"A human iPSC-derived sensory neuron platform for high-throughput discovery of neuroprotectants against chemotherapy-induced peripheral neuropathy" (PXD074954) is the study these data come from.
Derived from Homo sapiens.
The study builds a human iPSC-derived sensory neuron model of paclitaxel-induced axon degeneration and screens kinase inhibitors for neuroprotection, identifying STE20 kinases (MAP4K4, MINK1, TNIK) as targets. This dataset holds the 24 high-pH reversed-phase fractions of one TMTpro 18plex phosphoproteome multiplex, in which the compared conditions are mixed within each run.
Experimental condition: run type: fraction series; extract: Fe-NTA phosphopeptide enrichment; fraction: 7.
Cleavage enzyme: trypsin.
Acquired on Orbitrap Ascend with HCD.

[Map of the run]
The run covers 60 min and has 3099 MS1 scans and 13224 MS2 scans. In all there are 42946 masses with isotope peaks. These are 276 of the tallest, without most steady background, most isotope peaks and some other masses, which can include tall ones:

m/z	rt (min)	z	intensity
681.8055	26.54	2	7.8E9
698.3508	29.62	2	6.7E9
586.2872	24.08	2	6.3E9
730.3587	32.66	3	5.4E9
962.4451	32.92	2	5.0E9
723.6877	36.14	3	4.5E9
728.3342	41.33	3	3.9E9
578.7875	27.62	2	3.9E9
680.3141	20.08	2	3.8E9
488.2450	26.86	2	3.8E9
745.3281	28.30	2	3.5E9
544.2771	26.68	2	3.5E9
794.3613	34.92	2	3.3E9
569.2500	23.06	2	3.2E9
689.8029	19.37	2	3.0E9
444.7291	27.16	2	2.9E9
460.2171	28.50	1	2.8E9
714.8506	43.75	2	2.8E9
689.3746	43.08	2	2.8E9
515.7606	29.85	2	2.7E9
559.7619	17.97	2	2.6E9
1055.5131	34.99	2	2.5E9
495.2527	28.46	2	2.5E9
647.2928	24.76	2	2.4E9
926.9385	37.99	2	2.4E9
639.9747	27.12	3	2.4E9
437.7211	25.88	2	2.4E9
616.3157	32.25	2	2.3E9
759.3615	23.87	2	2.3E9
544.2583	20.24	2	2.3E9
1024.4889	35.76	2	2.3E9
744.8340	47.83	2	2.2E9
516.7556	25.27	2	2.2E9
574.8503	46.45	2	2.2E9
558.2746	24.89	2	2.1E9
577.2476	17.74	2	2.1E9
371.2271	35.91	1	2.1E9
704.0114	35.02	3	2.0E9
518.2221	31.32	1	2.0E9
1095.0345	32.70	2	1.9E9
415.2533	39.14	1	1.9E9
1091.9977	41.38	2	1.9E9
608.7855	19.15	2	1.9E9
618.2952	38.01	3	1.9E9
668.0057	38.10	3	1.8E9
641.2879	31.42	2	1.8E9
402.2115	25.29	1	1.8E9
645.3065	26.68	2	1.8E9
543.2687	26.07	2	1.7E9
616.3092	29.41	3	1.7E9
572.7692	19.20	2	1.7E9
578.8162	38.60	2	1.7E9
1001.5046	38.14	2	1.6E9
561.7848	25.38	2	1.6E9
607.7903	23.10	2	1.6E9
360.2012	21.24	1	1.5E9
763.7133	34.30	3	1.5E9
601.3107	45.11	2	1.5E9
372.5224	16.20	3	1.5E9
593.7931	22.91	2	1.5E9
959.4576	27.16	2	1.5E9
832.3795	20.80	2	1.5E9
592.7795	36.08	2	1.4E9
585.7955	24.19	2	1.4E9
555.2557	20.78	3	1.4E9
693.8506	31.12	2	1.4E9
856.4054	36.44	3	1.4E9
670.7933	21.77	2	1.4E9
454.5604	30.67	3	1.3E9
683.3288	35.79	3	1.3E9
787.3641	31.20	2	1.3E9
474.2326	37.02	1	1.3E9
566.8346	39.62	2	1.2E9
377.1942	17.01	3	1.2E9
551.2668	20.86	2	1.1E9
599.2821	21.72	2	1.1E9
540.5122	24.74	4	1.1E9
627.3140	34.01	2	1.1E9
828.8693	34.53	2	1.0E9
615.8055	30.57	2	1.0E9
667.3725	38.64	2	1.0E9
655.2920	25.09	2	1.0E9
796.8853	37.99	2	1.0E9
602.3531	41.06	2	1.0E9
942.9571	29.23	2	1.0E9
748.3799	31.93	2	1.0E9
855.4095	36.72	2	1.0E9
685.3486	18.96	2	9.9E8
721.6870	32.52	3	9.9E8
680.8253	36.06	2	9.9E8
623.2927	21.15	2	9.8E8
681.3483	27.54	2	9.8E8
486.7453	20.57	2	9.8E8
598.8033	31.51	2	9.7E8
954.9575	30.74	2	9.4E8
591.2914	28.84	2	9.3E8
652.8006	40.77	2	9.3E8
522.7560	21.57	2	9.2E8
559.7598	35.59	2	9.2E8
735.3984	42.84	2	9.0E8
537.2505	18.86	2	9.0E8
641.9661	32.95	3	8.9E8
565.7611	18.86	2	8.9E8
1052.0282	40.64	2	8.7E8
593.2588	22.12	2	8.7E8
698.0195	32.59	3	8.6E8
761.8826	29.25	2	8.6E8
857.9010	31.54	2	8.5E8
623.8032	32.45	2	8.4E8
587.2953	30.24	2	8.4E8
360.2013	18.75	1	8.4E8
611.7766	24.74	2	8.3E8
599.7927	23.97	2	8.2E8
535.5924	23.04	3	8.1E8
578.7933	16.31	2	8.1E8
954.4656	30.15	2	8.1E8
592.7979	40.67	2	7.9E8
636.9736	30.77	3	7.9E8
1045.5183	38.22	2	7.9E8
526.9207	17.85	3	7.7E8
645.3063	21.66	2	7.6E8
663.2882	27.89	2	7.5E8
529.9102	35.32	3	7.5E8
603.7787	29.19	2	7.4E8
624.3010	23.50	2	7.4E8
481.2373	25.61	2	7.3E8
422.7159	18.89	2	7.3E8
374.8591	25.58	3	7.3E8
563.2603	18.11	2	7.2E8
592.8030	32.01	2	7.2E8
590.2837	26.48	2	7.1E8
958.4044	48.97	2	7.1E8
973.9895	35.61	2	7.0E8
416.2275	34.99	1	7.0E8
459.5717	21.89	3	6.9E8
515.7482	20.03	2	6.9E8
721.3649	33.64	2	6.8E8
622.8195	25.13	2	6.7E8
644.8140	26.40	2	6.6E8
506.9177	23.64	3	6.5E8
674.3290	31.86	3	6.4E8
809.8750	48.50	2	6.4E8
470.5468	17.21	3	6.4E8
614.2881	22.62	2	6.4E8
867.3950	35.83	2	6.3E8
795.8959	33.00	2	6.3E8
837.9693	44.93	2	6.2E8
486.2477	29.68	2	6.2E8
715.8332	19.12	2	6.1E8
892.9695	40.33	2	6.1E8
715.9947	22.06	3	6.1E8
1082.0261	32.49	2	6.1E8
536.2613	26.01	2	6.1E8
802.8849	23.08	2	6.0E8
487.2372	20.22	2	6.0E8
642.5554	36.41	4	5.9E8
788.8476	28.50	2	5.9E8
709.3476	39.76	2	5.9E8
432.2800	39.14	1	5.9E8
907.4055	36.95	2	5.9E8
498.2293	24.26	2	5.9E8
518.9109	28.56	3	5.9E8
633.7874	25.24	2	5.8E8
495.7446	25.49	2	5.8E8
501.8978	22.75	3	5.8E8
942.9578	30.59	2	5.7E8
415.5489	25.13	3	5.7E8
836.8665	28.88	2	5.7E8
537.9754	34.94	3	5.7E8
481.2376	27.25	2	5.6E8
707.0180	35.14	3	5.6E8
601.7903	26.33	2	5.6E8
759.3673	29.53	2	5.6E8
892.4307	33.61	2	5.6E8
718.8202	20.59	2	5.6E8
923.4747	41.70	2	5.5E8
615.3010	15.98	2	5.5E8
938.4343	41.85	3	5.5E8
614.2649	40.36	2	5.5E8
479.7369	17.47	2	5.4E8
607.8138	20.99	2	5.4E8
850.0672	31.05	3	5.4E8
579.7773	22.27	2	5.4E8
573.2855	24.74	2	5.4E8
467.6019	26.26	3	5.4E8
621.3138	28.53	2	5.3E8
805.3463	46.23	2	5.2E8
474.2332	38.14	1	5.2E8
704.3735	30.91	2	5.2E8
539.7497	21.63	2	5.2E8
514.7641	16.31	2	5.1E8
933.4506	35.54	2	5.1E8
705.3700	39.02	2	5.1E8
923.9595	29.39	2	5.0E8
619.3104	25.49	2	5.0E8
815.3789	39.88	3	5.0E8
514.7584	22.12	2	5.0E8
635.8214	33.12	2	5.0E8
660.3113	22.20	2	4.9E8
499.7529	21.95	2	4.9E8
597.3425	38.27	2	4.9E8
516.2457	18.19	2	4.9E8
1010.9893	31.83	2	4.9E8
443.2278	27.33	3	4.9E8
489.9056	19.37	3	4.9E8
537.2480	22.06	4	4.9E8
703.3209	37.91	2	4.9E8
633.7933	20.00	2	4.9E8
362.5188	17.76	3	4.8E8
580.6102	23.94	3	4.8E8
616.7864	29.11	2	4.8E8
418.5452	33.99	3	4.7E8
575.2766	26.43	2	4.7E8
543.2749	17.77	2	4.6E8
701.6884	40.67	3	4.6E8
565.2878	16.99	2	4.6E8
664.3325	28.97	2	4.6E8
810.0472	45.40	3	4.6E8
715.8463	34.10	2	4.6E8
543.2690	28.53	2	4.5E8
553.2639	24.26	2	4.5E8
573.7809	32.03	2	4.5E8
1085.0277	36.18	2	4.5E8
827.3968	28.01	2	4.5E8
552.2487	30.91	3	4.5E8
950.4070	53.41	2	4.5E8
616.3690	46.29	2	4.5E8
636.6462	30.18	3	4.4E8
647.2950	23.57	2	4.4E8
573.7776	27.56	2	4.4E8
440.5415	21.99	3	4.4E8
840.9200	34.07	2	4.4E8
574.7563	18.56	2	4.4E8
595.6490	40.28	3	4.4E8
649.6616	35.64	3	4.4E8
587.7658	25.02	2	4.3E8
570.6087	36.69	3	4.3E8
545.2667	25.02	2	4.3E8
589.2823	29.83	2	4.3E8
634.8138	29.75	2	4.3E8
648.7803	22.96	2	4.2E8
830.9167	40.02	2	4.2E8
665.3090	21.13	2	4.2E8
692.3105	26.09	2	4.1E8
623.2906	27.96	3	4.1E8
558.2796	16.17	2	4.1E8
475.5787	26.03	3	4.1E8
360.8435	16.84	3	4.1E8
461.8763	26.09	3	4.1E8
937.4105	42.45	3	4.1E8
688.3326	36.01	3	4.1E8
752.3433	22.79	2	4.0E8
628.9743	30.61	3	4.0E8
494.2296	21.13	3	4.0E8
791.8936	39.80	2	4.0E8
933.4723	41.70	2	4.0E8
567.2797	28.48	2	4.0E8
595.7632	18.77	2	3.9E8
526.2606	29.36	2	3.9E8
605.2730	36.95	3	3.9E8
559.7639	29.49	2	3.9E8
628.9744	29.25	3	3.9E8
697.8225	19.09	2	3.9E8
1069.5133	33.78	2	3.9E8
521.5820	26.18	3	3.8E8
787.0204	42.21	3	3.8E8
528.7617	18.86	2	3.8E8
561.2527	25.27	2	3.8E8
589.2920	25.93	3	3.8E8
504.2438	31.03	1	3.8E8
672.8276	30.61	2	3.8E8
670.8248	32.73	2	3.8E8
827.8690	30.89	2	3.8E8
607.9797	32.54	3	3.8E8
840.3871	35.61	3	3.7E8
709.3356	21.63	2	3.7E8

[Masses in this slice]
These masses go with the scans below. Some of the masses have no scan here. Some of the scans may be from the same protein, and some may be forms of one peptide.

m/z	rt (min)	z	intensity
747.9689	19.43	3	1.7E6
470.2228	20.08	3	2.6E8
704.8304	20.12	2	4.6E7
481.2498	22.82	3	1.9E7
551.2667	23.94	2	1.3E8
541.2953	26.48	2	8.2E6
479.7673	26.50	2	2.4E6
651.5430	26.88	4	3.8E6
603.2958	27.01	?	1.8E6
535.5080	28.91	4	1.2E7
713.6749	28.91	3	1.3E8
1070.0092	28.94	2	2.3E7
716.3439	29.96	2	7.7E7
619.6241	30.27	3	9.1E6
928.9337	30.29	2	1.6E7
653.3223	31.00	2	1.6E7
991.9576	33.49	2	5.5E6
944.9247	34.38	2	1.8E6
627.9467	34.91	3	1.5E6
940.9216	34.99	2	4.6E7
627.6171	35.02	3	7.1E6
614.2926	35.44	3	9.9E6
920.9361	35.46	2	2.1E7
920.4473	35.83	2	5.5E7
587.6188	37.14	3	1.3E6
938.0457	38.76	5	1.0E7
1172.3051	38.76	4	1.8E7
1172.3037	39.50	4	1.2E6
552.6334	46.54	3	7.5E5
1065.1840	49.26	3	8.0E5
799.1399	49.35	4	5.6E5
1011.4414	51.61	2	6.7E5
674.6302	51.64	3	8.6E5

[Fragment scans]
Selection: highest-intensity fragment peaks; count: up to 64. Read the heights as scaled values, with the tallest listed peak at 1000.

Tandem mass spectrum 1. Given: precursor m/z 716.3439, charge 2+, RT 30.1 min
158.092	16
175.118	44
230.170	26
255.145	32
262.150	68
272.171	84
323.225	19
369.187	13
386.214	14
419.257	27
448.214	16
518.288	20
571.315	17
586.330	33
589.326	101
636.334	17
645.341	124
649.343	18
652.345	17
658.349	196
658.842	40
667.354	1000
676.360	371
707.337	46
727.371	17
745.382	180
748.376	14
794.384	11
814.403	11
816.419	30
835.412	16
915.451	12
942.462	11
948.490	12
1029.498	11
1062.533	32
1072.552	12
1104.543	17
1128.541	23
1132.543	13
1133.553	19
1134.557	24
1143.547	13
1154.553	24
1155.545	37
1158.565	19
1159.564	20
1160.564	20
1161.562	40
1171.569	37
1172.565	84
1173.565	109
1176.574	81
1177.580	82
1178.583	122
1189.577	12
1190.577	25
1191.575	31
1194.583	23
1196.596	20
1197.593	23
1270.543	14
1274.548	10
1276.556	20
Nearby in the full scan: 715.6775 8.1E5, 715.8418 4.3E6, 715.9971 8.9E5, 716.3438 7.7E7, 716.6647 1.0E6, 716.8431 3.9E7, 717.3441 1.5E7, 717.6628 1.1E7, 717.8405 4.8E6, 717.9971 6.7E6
Putative peptide: [+304.2071]-NTS[+79.9663]PSLGESR
Chance of being right: 90%
Also possible: [+304.2071]-S[+79.9663]GSTESLNPR - 10%
More than one peptide fits the precursor and some of the fragments.
Matched peaks for the first candidate: 175.12 y1, 262.15 y2, 448.21 y4, 745.38 y7, 419.26 b1, 158.09 y1-17, 727.37 y7-18, 814.40 y8-98, 915.45 y9-98, 589.33 b3-98, 1072.55 b8-98, 667.35 precursor-98(2+), 707.34 precursor-18(2+)

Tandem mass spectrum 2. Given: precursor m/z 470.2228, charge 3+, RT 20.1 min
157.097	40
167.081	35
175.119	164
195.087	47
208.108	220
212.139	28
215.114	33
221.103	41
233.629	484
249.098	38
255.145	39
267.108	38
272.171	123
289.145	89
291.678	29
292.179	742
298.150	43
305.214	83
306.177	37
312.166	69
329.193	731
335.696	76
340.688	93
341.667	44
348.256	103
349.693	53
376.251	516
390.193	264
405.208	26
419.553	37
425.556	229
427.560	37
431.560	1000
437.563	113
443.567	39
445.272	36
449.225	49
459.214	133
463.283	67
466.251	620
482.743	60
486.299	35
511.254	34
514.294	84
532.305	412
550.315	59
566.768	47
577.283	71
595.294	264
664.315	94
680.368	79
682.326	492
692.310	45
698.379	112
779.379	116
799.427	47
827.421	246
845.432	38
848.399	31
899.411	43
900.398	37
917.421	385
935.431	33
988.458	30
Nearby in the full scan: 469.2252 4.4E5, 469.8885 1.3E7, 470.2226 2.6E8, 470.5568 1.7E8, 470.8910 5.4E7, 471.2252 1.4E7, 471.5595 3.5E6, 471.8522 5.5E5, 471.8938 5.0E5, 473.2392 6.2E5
Putative peptide: [+304.2071]-ASS[+79.9663]PSEHGPR
Chance of being right: 98%
Matched peaks: 175.12 y1, 272.17 y2, 329.19 y3, 466.25 y4, 233.63 y4(2+), 595.29 y5, 298.15 y5(2+), 682.33 y6, 341.67 y6(2+), 779.38 y7, 390.19 y7(2+), 376.25 b1, 463.28 b2, 255.15 y2-17, 312.17 y3-17, 449.23 y4-17, 577.28 y5-18, 289.15 y5-18(2+), 664.32 y6-18, 848.40 y8-98, 935.43 y9-98, 445.27 b2-18, 532.31 b3-98, 845.43 b6-98, 348.26 a1, 437.56 precursor-98(3+), 195.09 HG internal, 249.10 EH-18 internal, 267.11 EH internal, 305.21 intact tag

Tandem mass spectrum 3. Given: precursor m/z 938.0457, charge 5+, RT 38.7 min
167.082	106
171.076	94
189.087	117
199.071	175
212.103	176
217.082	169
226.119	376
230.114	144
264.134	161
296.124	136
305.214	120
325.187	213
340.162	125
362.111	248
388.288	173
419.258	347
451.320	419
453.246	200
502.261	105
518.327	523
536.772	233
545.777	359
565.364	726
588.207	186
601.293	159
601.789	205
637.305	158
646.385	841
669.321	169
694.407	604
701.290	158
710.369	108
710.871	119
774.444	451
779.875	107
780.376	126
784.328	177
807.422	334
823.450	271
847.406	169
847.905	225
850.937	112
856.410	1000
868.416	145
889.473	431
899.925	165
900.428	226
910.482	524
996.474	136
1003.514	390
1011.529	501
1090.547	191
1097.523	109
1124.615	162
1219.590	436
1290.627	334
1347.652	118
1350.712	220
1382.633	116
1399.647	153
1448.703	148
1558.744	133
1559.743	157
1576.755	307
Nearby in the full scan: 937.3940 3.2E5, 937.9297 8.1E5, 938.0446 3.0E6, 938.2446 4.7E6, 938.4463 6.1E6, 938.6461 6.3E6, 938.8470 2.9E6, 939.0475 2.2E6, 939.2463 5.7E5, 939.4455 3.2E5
Putative peptide: [+304.2071]-NVQQDNSEAGTQPQVQTDAQQTSQSPPS[+79.9663]PELTSEENK[+304.2071]
Chance of being right: 99%
Matched peaks: 451.32 y1, 565.36 y2, 694.41 y3, 823.45 y4, 910.48 y5, 1011.53 y6, 1124.62 y7, 1350.71 y9, 856.41 y12(2+), 899.93 y13(2+), 419.26 b1, 518.33 b2, 646.39 b3, 774.44 b4, 889.47 b5, 1003.51 b6, 1090.55 b7, 1219.59 b8, 1290.63 b9, 1347.65 b10, 1448.70 b11, 1576.76 b12, 710.37 y10-98(2+), 807.42 y12-98(2+), 847.41 y12-18(2+), 847.91 y12-17(2+), 850.94 y13-98(2+), 1558.74 b12-18, 171.08 TS-18 internal, 189.09 TS internal, 199.07 SE-18 internal, 212.10 TQ-18 internal, 217.08 SE internal, 226.12 QP internal, 230.11 TQ internal, 325.19 PQV internal, 362.11 PPS[+79.9663] internal, 453.25 QPQV internal, 588.21 PPS[+79.9663]PE internal, 669.32 PQVQTD internal, 701.29 PPS[+79.9663]PEL internal, 305.21 intact tag, 710.87 y10-98(2+)+i, 900.43 y13(2+)+i, 1559.74 b12-18+i

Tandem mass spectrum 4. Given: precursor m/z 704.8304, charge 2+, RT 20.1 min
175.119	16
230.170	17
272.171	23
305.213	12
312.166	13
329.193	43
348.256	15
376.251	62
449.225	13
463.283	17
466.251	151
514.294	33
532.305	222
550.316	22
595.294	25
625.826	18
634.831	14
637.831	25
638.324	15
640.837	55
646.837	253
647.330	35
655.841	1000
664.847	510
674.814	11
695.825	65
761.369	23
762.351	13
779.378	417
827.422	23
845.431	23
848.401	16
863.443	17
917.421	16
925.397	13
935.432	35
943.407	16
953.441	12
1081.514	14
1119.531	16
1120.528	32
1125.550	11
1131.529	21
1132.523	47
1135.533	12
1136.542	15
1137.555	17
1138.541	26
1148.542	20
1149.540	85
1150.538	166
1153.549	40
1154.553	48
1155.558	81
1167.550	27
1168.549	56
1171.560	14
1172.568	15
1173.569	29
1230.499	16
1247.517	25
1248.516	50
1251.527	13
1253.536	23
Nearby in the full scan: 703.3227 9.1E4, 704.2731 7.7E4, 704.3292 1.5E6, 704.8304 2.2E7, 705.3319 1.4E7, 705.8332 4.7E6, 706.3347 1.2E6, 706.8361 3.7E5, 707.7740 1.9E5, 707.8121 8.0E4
The same neutral mass as scan 2, in a different charge state and at about the same time. Shared peaks include scan 2's b1, b2, y1, y2, y3, y4, y5 and y7.
Putative peptide: [+304.2071]-ASS[+79.9663]PSEHGPR
Chance of being right: 99%
Matched peaks: 175.12 y1, 272.17 y2, 329.19 y3, 466.25 y4, 595.29 y5, 779.38 y7, 376.25 b1, 463.28 b2, 943.41 b6, 312.17 y3-17, 449.23 y4-17, 761.37 y7-18, 762.35 y7-17, 848.40 y8-98, 935.43 y9-98, 532.31 b3-98, 845.43 b6-98, 925.40 b6-18, 348.26 a1, 655.84 precursor-98(2+), 695.83 precursor-18(2+), 305.21 intact tag

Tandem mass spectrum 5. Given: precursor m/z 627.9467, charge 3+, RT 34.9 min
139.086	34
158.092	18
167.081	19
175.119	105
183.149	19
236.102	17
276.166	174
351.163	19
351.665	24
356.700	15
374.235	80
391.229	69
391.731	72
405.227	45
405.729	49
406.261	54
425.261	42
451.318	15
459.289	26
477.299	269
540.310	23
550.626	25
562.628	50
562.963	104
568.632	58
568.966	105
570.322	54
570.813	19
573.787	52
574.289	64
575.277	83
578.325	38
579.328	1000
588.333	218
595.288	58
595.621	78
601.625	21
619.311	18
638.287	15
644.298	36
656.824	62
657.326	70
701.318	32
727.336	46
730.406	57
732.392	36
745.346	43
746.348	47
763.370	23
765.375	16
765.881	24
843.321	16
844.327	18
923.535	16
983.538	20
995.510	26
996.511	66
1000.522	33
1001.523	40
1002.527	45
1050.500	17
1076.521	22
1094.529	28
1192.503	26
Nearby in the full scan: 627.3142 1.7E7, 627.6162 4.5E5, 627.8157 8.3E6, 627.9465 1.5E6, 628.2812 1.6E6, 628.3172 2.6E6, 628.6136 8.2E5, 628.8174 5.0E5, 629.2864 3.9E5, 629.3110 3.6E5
Putative peptide: [+304.2071]-TAPSS[+79.9663]PLTS[+79.9663]PSDTR as its M+1 isotope
Chance of being right: 60%
Also possible: [+304.2071]-TAPS[+79.9663]SPLTS[+79.9663]PSDTR as its M+1 isotope - 15%; another sequence or form - 25%
The fragments leave the site open.
Matched peaks for the first candidate: 175.12 y1, 276.17 y2, 575.28 y5, 843.32 y7, 406.26 b1, 477.30 b2, 158.09 y1-17, 644.30 y6-98, 745.35 y7-98, 459.29 b2-18, 730.41 b5-98, 746.35 y7-98+i, 844.33 y7+i

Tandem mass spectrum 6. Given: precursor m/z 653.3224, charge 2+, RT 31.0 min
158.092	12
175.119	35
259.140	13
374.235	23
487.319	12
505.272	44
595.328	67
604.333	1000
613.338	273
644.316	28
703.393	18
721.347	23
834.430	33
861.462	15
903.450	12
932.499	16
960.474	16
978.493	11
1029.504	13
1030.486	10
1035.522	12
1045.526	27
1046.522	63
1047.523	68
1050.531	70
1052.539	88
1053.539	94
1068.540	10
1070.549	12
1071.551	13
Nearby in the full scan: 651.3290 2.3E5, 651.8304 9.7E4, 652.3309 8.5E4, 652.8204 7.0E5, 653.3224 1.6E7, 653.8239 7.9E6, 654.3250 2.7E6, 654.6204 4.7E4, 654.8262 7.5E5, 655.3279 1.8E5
Putative peptide: [+304.2071]-S[+79.9663]LSESAATR
Chance of being right: 99%
Matched peaks: 175.12 y1, 505.27 y5, 721.35 y7, 834.43 y8, 1030.49 b7, 158.09 y1-17, 259.14 y2-17, 487.32 b2-98, 703.39 b4-98, 861.46 b6-98, 932.50 b7-98, 604.33 precursor-98(2+), 644.32 precursor-18(2+)

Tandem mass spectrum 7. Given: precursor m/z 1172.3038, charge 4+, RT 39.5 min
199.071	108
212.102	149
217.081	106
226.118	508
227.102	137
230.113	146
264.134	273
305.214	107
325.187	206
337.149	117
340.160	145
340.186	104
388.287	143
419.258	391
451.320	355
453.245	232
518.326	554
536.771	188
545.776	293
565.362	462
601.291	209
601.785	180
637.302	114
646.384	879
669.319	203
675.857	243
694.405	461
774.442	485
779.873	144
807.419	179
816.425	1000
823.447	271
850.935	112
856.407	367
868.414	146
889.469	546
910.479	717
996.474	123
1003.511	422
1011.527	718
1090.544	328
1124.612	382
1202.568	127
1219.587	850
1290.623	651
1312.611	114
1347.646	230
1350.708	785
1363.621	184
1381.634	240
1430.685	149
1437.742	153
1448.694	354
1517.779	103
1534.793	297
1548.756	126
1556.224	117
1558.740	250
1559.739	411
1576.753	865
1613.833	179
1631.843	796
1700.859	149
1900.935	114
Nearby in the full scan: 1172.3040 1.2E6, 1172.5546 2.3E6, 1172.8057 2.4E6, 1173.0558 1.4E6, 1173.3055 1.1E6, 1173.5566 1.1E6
Same neutral mass as scan 3, at another charge. A modification may sit on another residue here, which would move the fragments between the two sites. Recurring here: that scan's y1, y2, y3, y4, y5, y6, y7 and y9.
Putative peptide: [+304.2071]-NVQQDNSEAGTQPQVQTDAQQTSQS[+79.9663]PPSPELTSEENK[+304.2071]
Chance of being right: 80%
Also possible: [+304.2071]-NVQQDNSEAGTQPQVQTDAQQTS[+79.9663]QSPPSPELTSEENK[+304.2071] - 5%
The fragments leave the site open.
Matched peaks for the first candidate: 451.32 y1, 565.36 y2, 694.41 y3, 823.45 y4, 910.48 y5, 1011.53 y6, 1124.61 y7, 1350.71 y9, 675.86 y9(2+), 1437.74 y10, 1534.79 y11, 1631.84 y12, 816.43 y12(2+), 419.26 b1, 518.33 b2, 646.38 b3, 774.44 b4, 889.47 b5, 1003.51 b6, 1090.54 b7, 1219.59 b8, 1290.62 b9, 1347.65 b10, 1448.69 b11, 1576.75 b12, 1900.94 b15, 1613.83 y12-18, 807.42 y12-18(2+), 1700.86 y13-98, 850.94 y13-98(2+), 1202.57 b8-17, 1430.69 b11-18, 1558.74 b12-18, 1548.76 a12, 199.07 SE-18 internal, 212.10 TQ-18 internal, 217.08 SE internal, 226.12 QP internal, 227.10 PE internal, 230.11 TQ internal, 325.19 PQV internal, 340.19 PEL internal, 453.25 QPQV internal, 669.32 PQVQTD internal, 305.21 intact tag, 1559.74 b12-18+i

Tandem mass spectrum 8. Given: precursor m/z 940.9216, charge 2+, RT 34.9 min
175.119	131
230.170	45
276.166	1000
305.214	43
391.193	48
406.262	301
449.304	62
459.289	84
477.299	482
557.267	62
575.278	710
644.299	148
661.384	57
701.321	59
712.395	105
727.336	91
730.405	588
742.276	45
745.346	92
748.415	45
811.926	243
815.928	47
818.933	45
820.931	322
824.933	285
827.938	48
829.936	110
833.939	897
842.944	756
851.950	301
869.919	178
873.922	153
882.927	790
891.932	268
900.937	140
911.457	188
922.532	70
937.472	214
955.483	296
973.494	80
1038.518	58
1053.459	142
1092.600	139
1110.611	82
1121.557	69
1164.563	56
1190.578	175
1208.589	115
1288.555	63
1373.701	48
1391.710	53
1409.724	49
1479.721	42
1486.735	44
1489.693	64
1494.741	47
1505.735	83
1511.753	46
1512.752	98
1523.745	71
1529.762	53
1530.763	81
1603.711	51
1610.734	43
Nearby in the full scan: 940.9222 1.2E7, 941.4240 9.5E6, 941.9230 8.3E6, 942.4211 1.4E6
Putative peptide: [+304.2071]-TAPSS[+79.9663]PLTS[+79.9663]PSDTR
Chance of being right: 98%
Matched peaks: 175.12 y1, 276.17 y2, 391.19 y3, 575.28 y5, 742.28 y6, 1053.46 y9, 406.26 b1, 477.30 b2, 661.38 b4, 1038.52 b7, 557.27 y5-18, 644.30 y6-98, 745.35 y7-98, 955.48 y9-98, 459.29 b2-18, 730.41 b5-98, 1121.56 b8-18, 1208.59 b9-98, 1288.56 b9-18, 449.30 a2, 891.93 precursor-98(2+), 305.21 intact tag

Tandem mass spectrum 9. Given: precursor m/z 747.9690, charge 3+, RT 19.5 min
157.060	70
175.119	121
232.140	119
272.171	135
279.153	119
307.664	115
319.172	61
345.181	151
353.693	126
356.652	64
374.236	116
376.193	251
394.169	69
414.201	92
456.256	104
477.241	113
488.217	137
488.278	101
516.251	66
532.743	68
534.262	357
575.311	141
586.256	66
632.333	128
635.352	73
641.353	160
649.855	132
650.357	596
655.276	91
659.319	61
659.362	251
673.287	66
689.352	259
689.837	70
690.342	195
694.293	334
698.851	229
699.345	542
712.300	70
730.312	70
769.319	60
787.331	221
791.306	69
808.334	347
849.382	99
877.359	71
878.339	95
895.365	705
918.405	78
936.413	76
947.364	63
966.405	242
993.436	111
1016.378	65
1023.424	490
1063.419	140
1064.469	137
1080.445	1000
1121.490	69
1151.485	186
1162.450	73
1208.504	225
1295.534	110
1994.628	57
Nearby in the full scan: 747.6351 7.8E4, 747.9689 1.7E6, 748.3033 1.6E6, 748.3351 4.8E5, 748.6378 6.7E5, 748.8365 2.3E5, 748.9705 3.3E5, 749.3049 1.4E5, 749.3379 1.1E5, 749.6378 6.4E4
Putative peptide: [+304.2071]-S[+79.9663]GGSGGC[+57.0215]SGAGGASNC[+57.0215]GTGSGR
Chance of being right: 99%
Matched peaks: 175.12 y1, 232.14 y2, 319.17 y3, 376.19 y4, 477.24 y5, 534.26 y6, 694.29 y7, 808.33 y8, 895.37 y9, 966.41 y10, 1023.42 y11, 1080.45 y12, 1151.49 y13, 1208.50 y14, 1295.53 y15, 586.26 b3, 673.29 b4, 730.31 b5, 787.33 b6, 947.36 b7, 1162.45 b10, 516.25 y6-18, 791.31 y8-17, 877.36 y9-18, 878.34 y9-17, 1063.42 y12-17, 488.28 b3-98, 575.31 b4-98, 655.28 b4-18, 632.33 b5-98, 712.30 b5-18, 689.35 b6-98, 769.32 b6-18, 849.38 b7-98, 936.41 b8-98, 1016.38 b8-18, 993.44 b9-98, 1064.47 b10-98, 1121.49 b11-98

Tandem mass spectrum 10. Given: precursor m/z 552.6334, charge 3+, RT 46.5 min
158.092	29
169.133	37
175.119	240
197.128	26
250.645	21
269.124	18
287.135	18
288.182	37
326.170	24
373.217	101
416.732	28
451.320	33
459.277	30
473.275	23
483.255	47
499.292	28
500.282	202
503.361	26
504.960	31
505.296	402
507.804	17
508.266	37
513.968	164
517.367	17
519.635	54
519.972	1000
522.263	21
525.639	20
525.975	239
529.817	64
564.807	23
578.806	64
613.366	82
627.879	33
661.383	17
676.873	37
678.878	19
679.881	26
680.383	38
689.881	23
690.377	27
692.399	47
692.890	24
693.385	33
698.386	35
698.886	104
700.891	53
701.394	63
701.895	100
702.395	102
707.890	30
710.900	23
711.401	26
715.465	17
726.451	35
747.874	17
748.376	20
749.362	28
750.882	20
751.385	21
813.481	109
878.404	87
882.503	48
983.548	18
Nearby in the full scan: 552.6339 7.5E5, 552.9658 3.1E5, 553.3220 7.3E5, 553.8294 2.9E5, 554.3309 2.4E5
Putative peptide: [+304.2071]-NRTS[+79.9663]SIIPVER
Chance of being right: 80%
Also possible: [+304.2071]-NRT[+79.9663]SSIIPVER - 15%
The fragments leave the site open.
Matched peaks for the first candidate: 175.12 y1, 500.28 y4, 250.65 y4(2+), 613.37 y5, 726.45 y6, 813.48 y7, 288.18 b2(2+), 522.26 b6(2+), 578.81 b7(2+), 158.09 y1-17, 287.14 y2-17, 483.26 y4-17, 882.50 y8-98, 983.55 y9-98, 373.22 b4-98(2+), 416.73 b5-98(2+), 473.28 b6-98(2+), 529.82 b7-98(2+), 627.88 b9-98(2+), 692.40 b10-98(2+), 519.97 precursor-98(3+), 169.13 PV-28 internal, 197.13 PV internal, 326.17 PVE internal

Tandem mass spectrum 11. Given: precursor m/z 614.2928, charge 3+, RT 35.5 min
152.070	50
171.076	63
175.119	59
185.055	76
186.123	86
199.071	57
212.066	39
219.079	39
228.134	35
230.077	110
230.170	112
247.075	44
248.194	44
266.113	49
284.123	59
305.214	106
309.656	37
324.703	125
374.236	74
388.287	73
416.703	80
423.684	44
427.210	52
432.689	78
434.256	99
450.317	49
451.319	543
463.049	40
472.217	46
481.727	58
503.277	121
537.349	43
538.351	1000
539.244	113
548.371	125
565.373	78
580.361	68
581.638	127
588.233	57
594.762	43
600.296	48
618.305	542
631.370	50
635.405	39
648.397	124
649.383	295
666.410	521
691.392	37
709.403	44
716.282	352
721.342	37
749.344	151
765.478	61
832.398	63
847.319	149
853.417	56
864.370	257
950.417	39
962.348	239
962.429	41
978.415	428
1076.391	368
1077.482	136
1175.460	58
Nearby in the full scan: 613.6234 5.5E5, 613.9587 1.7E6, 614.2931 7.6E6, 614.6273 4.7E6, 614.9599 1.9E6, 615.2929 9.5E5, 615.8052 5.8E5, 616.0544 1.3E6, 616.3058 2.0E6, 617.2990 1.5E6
Putative peptide: [+304.2071]-S[+79.9663]EDMDNVQSK[+304.2071]
Chance of being right: 99%
Matched peaks: 451.32 y1, 538.35 y2, 666.41 y3, 765.48 y4, 472.22 b1, 716.28 b3, 847.32 b4, 962.35 b5, 1076.39 b6, 1175.46 b7, 648.40 y3-18, 649.38 y3-17, 324.70 y3-18(2+), 374.24 y4-18(2+), 503.28 b2-98, 618.31 b3-98, 749.34 b4-98, 864.37 b5-98, 978.42 b6-98, 1077.48 b7-98, 581.64 precursor-98(3+), 219.08 DM-28 internal, 228.13 VQ internal, 230.08 DN internal, 247.08 DM internal, 305.21 intact tag

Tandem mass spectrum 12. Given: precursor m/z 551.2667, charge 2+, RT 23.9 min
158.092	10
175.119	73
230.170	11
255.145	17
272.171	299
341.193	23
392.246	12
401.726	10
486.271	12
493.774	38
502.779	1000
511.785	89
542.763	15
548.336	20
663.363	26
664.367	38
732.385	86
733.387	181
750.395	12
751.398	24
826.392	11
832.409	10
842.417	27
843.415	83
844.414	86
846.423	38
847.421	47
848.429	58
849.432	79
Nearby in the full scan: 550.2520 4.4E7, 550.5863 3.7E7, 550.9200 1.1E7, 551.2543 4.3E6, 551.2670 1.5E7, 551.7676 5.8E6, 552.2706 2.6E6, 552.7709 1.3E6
Putative peptide: [+304.2071]-SGVDS[+79.9663]PR
Chance of being right: 99%
Matched peaks: 175.12 y1, 272.17 y2, 392.25 b1, 548.34 b3, 663.36 b4, 158.09 y1-17, 255.15 y2-17, 341.19 y3-98, 732.39 b5-98

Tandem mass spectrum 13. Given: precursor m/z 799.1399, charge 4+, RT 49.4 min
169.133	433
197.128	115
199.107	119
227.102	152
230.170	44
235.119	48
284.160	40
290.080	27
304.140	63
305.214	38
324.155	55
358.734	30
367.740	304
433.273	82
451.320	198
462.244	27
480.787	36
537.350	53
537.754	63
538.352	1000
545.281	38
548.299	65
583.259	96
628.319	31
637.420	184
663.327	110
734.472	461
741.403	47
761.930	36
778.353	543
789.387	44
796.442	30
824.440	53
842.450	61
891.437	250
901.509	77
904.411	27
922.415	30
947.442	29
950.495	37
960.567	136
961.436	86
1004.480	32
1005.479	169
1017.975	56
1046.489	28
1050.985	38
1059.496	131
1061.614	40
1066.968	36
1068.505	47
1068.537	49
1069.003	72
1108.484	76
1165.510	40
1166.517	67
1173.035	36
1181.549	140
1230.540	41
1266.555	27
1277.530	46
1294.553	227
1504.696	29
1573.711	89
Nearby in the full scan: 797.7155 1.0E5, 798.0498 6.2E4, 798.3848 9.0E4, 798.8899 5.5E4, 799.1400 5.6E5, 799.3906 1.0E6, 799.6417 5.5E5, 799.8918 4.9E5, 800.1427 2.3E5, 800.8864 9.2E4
Putative peptide: [+304.2071]-QDDDLNC[+57.0215]EPLS[+79.9663]PHNITPEPVSK[+304.2071]
Chance of being right: 99%
Matched peaks: 451.32 y1, 538.35 y2, 637.42 y3, 734.47 y4, 367.74 y4(2+), 960.57 y6, 480.79 y6(2+), 1061.61 y7, 761.93 y11(2+), 950.50 y14(2+), 433.27 b1, 548.30 b2, 663.33 b3, 778.35 b4, 891.44 b5, 1005.48 b6, 1165.51 b7, 1294.55 b8, 1504.70 b10, 1066.97 b15(2+), 1230.54 b18(2+), 358.73 y4-18(2+), 796.44 y12-98(2+), 901.51 y14-98(2+), 1277.53 b8-17, 1573.71 b11-98, 904.41 b13-98(2+), 961.44 b14-98(2+), 1017.98 b15-98(2+), 1068.51 b16-98(2+), 1108.48 b16-18(2+), 1181.55 b18-98(2+), 1266.56 a8, 169.13 PV-28 internal, 197.13 PV internal, 199.11 TP internal, 227.10 EP internal, 235.12 PH internal, 284.16 PVS internal, 290.08 C[+57.0215]E internal, 324.16 PEP internal, 462.24 PHNI internal, 305.21 intact tag, 1069.00 b16-98(2+)+i

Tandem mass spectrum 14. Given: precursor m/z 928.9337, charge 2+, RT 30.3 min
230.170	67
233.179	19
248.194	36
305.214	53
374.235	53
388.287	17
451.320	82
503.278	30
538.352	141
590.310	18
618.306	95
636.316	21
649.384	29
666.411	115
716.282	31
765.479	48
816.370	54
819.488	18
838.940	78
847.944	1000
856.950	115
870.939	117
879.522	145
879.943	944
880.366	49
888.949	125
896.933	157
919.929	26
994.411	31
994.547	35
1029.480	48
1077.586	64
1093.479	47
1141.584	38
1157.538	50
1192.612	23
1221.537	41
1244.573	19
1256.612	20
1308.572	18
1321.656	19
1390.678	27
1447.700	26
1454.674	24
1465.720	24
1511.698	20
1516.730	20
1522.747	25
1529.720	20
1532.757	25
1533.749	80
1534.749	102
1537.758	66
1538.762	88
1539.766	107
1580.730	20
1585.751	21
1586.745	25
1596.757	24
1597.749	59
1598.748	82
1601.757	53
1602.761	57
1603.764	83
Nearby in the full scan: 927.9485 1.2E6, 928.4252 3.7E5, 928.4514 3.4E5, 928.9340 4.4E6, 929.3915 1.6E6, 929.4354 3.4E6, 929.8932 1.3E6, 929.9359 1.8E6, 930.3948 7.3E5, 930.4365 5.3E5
Compared with scan 11, this peptide measures about 16.00 Da heavier. Shared peaks include that scan's b3, y1, y2, y3 and y4.
Putative peptide: [+304.2071]-S[+79.9663]EDM[+15.9949]DNVQSK[+304.2071]
Chance of being right: 99%
Matched peaks: 451.32 y1, 538.35 y2, 666.41 y3, 765.48 y4, 879.52 y5, 994.55 y6, 1141.58 y7, 1256.61 y8, 716.28 b3, 649.38 y3-17, 1077.59 y7-64, 1192.61 y8-64, 1321.66 y9-64, 503.28 b2-98, 618.31 b3-98, 880.37 b5-98, 994.41 b6-98, 1093.48 b7-98, 1221.54 b8-98, 1308.57 b9-98, 879.94 precursor-98(2+), 896.93 precursor-64(2+), 919.93 precursor-18(2+), 305.21 intact tag

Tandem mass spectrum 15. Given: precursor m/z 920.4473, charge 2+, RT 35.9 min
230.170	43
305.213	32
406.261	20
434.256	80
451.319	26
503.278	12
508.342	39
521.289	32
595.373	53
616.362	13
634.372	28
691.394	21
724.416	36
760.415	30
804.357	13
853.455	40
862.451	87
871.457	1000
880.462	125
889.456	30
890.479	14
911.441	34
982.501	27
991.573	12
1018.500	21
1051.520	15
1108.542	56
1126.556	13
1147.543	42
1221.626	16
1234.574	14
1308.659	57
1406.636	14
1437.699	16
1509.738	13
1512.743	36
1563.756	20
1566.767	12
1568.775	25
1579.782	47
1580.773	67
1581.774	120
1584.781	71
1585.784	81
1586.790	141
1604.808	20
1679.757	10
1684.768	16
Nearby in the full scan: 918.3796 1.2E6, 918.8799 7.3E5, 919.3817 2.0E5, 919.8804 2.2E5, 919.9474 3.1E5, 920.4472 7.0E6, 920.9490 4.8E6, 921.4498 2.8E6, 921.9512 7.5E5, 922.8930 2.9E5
Putative peptide: [+304.2071]-ESLGS[+79.9663]EEESGK[+304.2071]
Chance of being right: 99%
Matched peaks: 451.32 y1, 508.34 y2, 595.37 y3, 724.42 y4, 853.46 y5, 982.50 y6, 1406.64 y10, 434.26 b1, 521.29 b2, 634.37 b3, 691.39 b4, 1051.52 y7-98, 1108.54 y8-98, 1221.63 y9-98, 1308.66 y10-98, 503.28 b2-18, 616.36 b3-18, 760.42 b5-98, 889.46 b6-98, 1018.50 b7-98, 1147.54 b8-98, 1234.57 b9-98, 406.26 a1, 871.46 precursor-98(2+), 911.44 precursor-18(2+), 305.21 intact tag

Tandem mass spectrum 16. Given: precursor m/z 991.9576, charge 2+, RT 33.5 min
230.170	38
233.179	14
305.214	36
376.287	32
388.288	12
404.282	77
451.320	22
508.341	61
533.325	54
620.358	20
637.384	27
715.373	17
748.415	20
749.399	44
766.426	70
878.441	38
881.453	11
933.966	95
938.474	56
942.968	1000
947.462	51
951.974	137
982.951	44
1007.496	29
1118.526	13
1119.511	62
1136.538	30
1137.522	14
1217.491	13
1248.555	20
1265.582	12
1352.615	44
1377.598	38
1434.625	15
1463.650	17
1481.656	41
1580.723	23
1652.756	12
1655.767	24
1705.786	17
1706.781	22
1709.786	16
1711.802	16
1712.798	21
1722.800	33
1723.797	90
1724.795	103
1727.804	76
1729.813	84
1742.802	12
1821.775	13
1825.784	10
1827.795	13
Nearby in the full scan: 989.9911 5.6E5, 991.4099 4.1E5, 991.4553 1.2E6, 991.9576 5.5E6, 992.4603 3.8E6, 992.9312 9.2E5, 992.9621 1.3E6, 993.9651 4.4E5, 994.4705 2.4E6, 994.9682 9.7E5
Putative peptide: [+304.2071]-VESEES[+79.9663]GDEEGK[+304.2071]
Chance of being right: 99%
Matched peaks: 451.32 y1, 508.34 y2, 637.38 y3, 766.43 y4, 881.45 y5, 938.47 y6, 404.28 b1, 533.33 b2, 620.36 b3, 749.40 b4, 878.44 b5, 1217.49 b8, 748.42 y4-18, 1007.50 y7-98, 1136.54 y8-98, 1265.58 y9-98, 1352.62 y10-98, 1481.66 y11-98, 947.46 b6-98, 1119.51 b8-98, 1248.56 b9-98, 1377.60 b10-98, 1434.63 b11-98, 376.29 a1, 942.97 precursor-98(2+), 982.95 precursor-18(2+), 305.21 intact tag

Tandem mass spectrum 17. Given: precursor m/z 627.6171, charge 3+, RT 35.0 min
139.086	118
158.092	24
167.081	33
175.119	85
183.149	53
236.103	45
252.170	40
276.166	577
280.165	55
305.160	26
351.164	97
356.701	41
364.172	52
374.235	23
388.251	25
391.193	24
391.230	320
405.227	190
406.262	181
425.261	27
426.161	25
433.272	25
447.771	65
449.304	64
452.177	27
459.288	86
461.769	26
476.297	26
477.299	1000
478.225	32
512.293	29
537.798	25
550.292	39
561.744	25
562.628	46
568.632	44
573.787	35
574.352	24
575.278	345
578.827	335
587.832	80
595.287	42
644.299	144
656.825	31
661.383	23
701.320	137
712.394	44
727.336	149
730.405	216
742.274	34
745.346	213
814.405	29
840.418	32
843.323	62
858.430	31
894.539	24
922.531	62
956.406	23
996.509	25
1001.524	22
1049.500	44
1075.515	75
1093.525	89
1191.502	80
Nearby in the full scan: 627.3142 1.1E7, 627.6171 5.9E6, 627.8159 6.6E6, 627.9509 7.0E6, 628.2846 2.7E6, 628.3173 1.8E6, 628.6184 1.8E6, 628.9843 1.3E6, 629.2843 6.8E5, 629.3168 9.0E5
Same neutral mass as scan 8, in a different charge state and at about the same time. Shared peaks include scan 8's b1, b2, b4, y1, y2, y3, y5 and y6.
Putative peptide: [+304.2071]-TAPSS[+79.9663]PLTS[+79.9663]PSDTR
Chance of being right: 98%
Matched peaks: 175.12 y1, 276.17 y2, 391.19 y3, 478.23 y4, 575.28 y5, 742.27 y6, 843.32 y7, 956.41 y8, 406.26 b1, 477.30 b2, 574.35 b3, 661.38 b4, 158.09 y1-17, 644.30 y6-98, 745.35 y7-98, 858.43 y8-98, 561.74 y10-98(2+), 459.29 b2-18, 730.41 b5-98, 449.30 a2

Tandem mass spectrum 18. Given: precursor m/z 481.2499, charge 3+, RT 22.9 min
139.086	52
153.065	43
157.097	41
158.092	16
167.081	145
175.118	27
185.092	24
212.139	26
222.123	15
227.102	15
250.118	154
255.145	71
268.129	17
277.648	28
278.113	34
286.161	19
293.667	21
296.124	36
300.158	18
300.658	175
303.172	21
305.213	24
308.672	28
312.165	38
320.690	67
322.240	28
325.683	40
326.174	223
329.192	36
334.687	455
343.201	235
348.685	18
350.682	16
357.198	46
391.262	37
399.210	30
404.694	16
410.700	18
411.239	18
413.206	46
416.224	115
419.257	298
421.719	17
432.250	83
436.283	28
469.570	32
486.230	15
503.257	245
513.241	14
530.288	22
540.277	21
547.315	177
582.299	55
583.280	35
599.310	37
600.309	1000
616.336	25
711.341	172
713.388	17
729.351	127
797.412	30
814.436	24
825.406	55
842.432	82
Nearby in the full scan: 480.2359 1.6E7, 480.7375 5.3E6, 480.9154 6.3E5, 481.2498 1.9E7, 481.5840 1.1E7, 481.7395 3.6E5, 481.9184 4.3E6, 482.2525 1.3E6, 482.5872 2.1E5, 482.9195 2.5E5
Putative peptide: [+304.2071]-NQS[-18.0106]PEPSSGPR
Chance of being right: 90%
Matched peaks: 175.12 y1, 329.19 y3, 416.22 y4, 503.26 y5, 600.31 y6, 300.66 y6(2+), 729.35 y7, 419.26 b1, 547.32 b2, 616.34 b3, 713.39 b4, 842.43 b5, 158.09 y1-17, 255.15 y2-17, 312.17 y3-17, 486.23 y5-17, 582.30 y6-18, 583.28 y6-17, 711.34 y7-18, 530.29 b2-17, 599.31 b3-17, 825.41 b5-17, 391.26 a1, 814.44 a5, 139.09 S[-18.0106]P-28 internal, 157.10 PS-28 internal, 167.08 S[-18.0106]P internal, 185.09 PS internal, 227.10 PE internal, 278.11 S[-18.0106]PE-18 internal, 296.12 S[-18.0106]PE internal, 305.21 intact tag

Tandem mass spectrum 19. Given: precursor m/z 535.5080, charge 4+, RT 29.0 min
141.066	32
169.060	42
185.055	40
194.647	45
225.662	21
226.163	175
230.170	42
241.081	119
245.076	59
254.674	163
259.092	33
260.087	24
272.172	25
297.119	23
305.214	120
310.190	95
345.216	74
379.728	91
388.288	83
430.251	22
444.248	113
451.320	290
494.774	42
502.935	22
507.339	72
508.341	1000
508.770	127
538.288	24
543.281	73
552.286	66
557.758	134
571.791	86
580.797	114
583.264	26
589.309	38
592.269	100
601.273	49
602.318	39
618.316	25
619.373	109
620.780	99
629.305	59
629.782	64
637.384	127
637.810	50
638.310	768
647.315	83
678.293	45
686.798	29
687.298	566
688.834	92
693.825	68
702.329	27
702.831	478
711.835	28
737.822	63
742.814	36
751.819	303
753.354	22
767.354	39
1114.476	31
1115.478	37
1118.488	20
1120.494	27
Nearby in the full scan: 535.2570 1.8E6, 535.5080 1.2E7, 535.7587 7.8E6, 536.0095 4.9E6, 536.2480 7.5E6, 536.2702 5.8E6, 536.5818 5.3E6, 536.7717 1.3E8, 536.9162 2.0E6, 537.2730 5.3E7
Against scan 16, this peptide measures about 156.10 Da heavier. Recurring here: scan 16's y1, y2 and y3.
Putative peptide: [+304.2071]-RVES[+79.9663]EESGDEEGK[+304.2071]
Chance of being right: 99%
Matched peaks: 451.32 y1, 226.16 y1(2+), 508.34 y2, 254.67 y2(2+), 637.38 y3, 345.22 b3(2+), 557.76 b6(2+), 601.27 b7(2+), 629.78 b8(2+), 687.30 b9(2+), 751.82 b10(2+), 619.37 y3-18, 310.19 y3-18(2+), 379.73 b4-98(2+), 444.25 b5-98(2+), 508.77 b6-98(2+), 552.29 b7-98(2+), 592.27 b7-18(2+), 580.80 b8-98(2+), 620.78 b8-18(2+), 638.31 b9-98(2+), 678.29 b9-18(2+), 702.83 b10-98(2+), 742.81 b10-18(2+), 767.35 b11-98(2+), 241.08 EE-18 internal, 245.08 DE internal, 259.09 EE internal, 260.09 SGD internal, 305.21 intact tag

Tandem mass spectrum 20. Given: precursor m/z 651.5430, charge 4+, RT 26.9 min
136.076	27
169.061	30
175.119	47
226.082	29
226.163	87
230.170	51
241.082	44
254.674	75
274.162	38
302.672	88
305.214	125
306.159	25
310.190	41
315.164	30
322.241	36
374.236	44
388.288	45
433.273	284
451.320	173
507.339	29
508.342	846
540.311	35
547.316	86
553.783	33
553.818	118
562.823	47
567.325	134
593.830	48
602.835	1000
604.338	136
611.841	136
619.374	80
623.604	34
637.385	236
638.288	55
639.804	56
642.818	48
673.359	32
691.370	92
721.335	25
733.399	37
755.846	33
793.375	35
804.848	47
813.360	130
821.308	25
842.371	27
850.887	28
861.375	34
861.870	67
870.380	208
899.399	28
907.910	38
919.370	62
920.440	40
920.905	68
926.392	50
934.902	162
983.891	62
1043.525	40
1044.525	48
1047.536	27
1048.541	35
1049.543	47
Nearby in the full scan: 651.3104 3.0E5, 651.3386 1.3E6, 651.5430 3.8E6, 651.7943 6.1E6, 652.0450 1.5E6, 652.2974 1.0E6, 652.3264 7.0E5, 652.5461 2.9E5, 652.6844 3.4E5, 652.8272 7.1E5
Putative peptide: [+304.2071]-QNGSNDSDRYS[+79.9663]DNEEGK[+304.2071]
Chance of being right: 95%
Matched peaks: 451.32 y1, 226.16 y1(2+), 508.34 y2, 254.67 y2(2+), 637.39 y3, 842.37 y11(2+), 433.27 b1, 547.32 b2, 604.34 b3, 691.37 b4, 920.44 b6, 639.80 b9(2+), 721.34 b10(2+), 919.37 b13(2+), 983.89 b14(2+), 619.37 y3-18, 310.19 y3-18(2+), 793.38 y11-98(2+), 850.89 y12-98(2+), 907.91 y13-98(2+), 673.36 b4-18, 755.85 b11-98(2+), 813.36 b12-98(2+), 870.38 b13-98(2+), 934.90 b14-98(2+), 136.08 imm. Y, 305.21 intact tag

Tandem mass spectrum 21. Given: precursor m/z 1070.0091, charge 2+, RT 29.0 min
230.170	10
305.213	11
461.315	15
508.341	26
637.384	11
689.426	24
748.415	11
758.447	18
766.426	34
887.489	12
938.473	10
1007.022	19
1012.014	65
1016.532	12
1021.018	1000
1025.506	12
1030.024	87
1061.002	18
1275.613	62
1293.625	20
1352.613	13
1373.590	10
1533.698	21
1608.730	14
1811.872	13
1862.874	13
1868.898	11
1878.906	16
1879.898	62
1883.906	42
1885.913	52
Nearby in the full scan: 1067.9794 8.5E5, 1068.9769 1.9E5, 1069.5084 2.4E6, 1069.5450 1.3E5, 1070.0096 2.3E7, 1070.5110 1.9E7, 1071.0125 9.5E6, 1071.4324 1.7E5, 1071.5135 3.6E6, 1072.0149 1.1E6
Relative to scan 16, this peptide measures about 156.10 Da heavier. The peaks in common include scan 16's y2, y3, y4 and y6. Moved by the same mass: scan 16's b2 to 689.43 (b3 here), b8 to 1373.59 (b9 here).
Putative peptide: [+304.2071]-RVES[+79.9663]EESGDEEGK[+304.2071]
Chance of being right: 99%
Matched peaks: 508.34 y2, 637.38 y3, 766.43 y4, 938.47 y6, 1025.51 y7, 461.32 b1, 689.43 b3, 1373.59 b9, 748.42 y4-18, 1352.61 y10-98, 758.45 b4-98, 887.49 b5-98, 1016.53 b6-98, 1275.61 b9-98, 1533.70 b11-98, 1021.02 precursor-98(2+), 1061.00 precursor-18(2+), 305.21 intact tag

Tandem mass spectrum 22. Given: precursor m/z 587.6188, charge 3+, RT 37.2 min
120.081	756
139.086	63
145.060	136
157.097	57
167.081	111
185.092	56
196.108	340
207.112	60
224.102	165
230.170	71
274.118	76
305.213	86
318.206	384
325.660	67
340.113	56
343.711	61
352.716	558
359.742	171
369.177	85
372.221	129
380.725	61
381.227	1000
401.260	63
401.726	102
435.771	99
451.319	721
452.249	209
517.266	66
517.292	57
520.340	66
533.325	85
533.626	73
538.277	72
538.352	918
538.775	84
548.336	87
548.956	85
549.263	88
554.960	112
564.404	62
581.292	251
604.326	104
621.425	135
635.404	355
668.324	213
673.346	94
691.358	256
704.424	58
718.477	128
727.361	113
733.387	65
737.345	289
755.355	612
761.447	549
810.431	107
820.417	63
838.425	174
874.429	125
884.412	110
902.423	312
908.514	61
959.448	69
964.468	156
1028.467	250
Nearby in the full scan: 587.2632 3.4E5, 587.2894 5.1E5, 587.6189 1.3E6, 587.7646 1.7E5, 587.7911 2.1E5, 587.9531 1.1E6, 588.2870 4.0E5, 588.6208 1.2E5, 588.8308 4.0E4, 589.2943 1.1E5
Putative peptide: [+304.2071]-M[+15.9949]ESSFGS[+79.9663]PSK[+304.2071]
Chance of being right: 99%
Matched peaks: 451.32 y1, 538.35 y2, 635.40 y3, 318.21 y3(2+), 452.25 b1, 581.29 b2, 668.32 b3, 755.36 b4, 902.42 b5, 959.45 b6, 520.34 y2-18, 704.42 y4-98, 352.72 y4-98(2+), 761.45 y5-98, 381.23 y5-98(2+), 908.51 y6-98, 517.29 b2-64, 604.33 b3-64, 691.36 b4-64, 737.35 b4-18, 838.43 b5-64, 884.41 b5-18, 1028.47 b7-98, 727.36 a4, 874.43 a5, 554.96 precursor-98(3+), 157.10 PS-28 internal, 167.08 PS-18 internal, 185.09 PS internal, 120.08 imm. F, 305.21 intact tag

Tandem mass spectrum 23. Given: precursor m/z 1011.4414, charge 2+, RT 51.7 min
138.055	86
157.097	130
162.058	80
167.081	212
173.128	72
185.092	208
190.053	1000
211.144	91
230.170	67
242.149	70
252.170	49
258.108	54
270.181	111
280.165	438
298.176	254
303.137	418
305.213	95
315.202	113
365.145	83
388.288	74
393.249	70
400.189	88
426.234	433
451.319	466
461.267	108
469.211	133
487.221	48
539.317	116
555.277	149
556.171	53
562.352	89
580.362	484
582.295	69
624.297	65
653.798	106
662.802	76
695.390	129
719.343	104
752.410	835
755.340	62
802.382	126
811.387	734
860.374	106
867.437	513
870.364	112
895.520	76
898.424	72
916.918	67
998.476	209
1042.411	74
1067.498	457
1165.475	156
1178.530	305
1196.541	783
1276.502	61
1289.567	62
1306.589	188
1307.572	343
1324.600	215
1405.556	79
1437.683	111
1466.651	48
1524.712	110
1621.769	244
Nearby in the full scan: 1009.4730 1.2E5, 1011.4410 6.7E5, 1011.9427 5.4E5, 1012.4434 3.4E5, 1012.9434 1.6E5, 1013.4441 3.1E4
Putative peptide: [+42.0106]-M[+15.9949]LPSLQES[+79.9663]MDGDEK[+304.2071]
Chance of being right: 99%
Matched peaks: 451.32 y1, 580.36 y2, 695.39 y3, 752.41 y4, 867.44 y5, 998.48 y6, 1165.48 y7, 860.37 y12(2+), 916.92 y13(2+), 190.05 b1, 303.14 b2, 400.19 b3, 487.22 b4, 562.35 y2-18, 1067.50 y7-98, 1196.54 y8-98, 1276.50 y8-18, 1324.60 y9-98, 1405.56 y9-17, 662.80 y9-98(2+), 1437.68 y10-98, 719.34 y10-98(2+), 1524.71 y11-98, 1621.77 y12-98, 811.39 y12-98(2+), 469.21 b4-18, 582.30 b5-18, 162.06 a1, 157.10 PS-28 internal, 167.08 PS-18 internal, 185.09 PS internal, 211.14 LP internal, 242.15 LQ internal, 258.11 QE internal, 280.17 LPS-18 internal, 298.18 LPS internal, 426.23 PSLQ internal, 555.28 PSLQE internal, 305.21 intact tag

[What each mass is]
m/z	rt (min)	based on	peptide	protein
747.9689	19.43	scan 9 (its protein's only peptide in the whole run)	[+304.2071]-S[+79.9663]GGSGGC[+57.0215]SGAGGASNC[+57.0215]GTGSGR	SPCS2 (rests on one peptide)
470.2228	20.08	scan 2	[+304.2071]-ASS[+79.9663]PSEHGPR	TREX1
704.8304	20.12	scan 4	[+304.2071]-ASS[+79.9663]PSEHGPR	TREX1
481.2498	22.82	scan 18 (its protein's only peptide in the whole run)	[+304.2071]-NQS[-18.0106]PEPSSGPR	RFTN1 (rests on one peptide)
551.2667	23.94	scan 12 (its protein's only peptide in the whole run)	[+304.2071]-SGVDS[+79.9663]PR	WIPF1 (rests on one peptide)
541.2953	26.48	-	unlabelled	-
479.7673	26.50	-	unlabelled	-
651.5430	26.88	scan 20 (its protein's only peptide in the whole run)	[+304.2071]-QNGSNDSDRYS[+79.9663]DNEEGK[+304.2071]	TMPO (rests on one peptide)
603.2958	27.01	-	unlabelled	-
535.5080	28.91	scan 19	[+304.2071]-RVES[+79.9663]EESGDEEGK[+304.2071]	PPP1R7
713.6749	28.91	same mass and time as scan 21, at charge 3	[+304.2071]-RVES[+79.9663]EESGDEEGK[+304.2071]	PPP1R7
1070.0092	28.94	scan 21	[+304.2071]-RVES[+79.9663]EESGDEEGK[+304.2071]	PPP1R7
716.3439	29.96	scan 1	[+304.2071]-NTS[+79.9663]PSLGESR	TREX1
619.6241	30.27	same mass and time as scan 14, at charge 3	[+304.2071]-S[+79.9663]EDM[+15.9949]DNVQSK[+304.2071]	ATF7IP
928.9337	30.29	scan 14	[+304.2071]-S[+79.9663]EDM[+15.9949]DNVQSK[+304.2071]	ATF7IP
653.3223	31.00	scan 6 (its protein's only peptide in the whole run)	[+304.2071]-S[+79.9663]LSESAATR	RGS12 (rests on one peptide)
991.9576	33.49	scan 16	[+304.2071]-VESEES[+79.9663]GDEEGK[+304.2071]	PPP1R7
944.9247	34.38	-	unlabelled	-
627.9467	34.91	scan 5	[+304.2071]-TAPSS[+79.9663]PLTS[+79.9663]PSDTR as its M+1 isotope (uncertain)	TEX2, if the peptide is right
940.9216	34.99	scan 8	[+304.2071]-TAPSS[+79.9663]PLTS[+79.9663]PSDTR	TEX2
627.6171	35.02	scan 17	[+304.2071]-TAPSS[+79.9663]PLTS[+79.9663]PSDTR	TEX2
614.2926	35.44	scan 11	[+304.2071]-S[+79.9663]EDMDNVQSK[+304.2071]	ATF7IP
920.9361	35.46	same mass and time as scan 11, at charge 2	[+304.2071]-S[+79.9663]EDMDNVQSK[+304.2071]	ATF7IP
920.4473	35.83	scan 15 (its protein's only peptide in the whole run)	[+304.2071]-ESLGS[+79.9663]EEESGK[+304.2071]	SUPT16H (rests on one peptide)
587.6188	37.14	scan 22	[+304.2071]-M[+15.9949]ESSFGS[+79.9663]PSK[+304.2071]	ATF7IP
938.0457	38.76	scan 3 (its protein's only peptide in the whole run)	[+304.2071]-NVQQDNSEAGTQPQVQTDAQQTSQSPPS[+79.9663]PELTSEENK[+304.2071]	HSPH1 (rests on one peptide)
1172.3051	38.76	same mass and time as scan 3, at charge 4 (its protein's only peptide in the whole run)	[+304.2071]-NVQQDNSEAGTQPQVQTDAQQTSQSPPS[+79.9663]PELTSEENK[+304.2071]	HSPH1 (rests on one peptide)
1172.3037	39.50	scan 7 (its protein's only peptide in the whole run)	[+304.2071]-NVQQDNSEAGTQPQVQTDAQQTSQS[+79.9663]PPSPELTSEENK[+304.2071] (site uncertain)	HSPH1 (rests on one peptide)
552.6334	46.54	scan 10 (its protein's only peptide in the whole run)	[+304.2071]-NRTS[+79.9663]SIIPVER (site uncertain)	PTPRZ1 (rests on one peptide)
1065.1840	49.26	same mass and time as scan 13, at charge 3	[+304.2071]-QDDDLNC[+57.0215]EPLS[+79.9663]PHNITPEPVSK[+304.2071]	ATF7IP
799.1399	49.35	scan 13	[+304.2071]-QDDDLNC[+57.0215]EPLS[+79.9663]PHNITPEPVSK[+304.2071]	ATF7IP
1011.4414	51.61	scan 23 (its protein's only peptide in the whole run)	[+42.0106]-M[+15.9949]LPSLQES[+79.9663]MDGDEK[+304.2071]	C17orf75 (rests on one peptide)
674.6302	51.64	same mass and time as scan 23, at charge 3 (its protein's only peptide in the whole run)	[+42.0106]-M[+15.9949]LPSLQES[+79.9663]MDGDEK[+304.2071]	C17orf75 (rests on one peptide)

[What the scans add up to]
- Scans 1, 2 and 4: 2 peptides of Three-prime repair exonuclease 1 (TREX1, Q9NSU2). These scans cover residues 165-174 and 259-268 of its 314 residues.
- Scans 11, 13, 14 and 22: 3 peptides of Activating transcription factor 7-interacting protein 1 (ATF7IP, Q6VMQ6). These scans cover residues 103-124, 471-480 and 559-568 of its 1270 residues.
- Scans 16, 19 and 21: 2 peptides of Protein phosphatase 1 regulatory subunit 7 (PPP1R7, Q15435). These scans cover residues 21-33 of its 360 residues.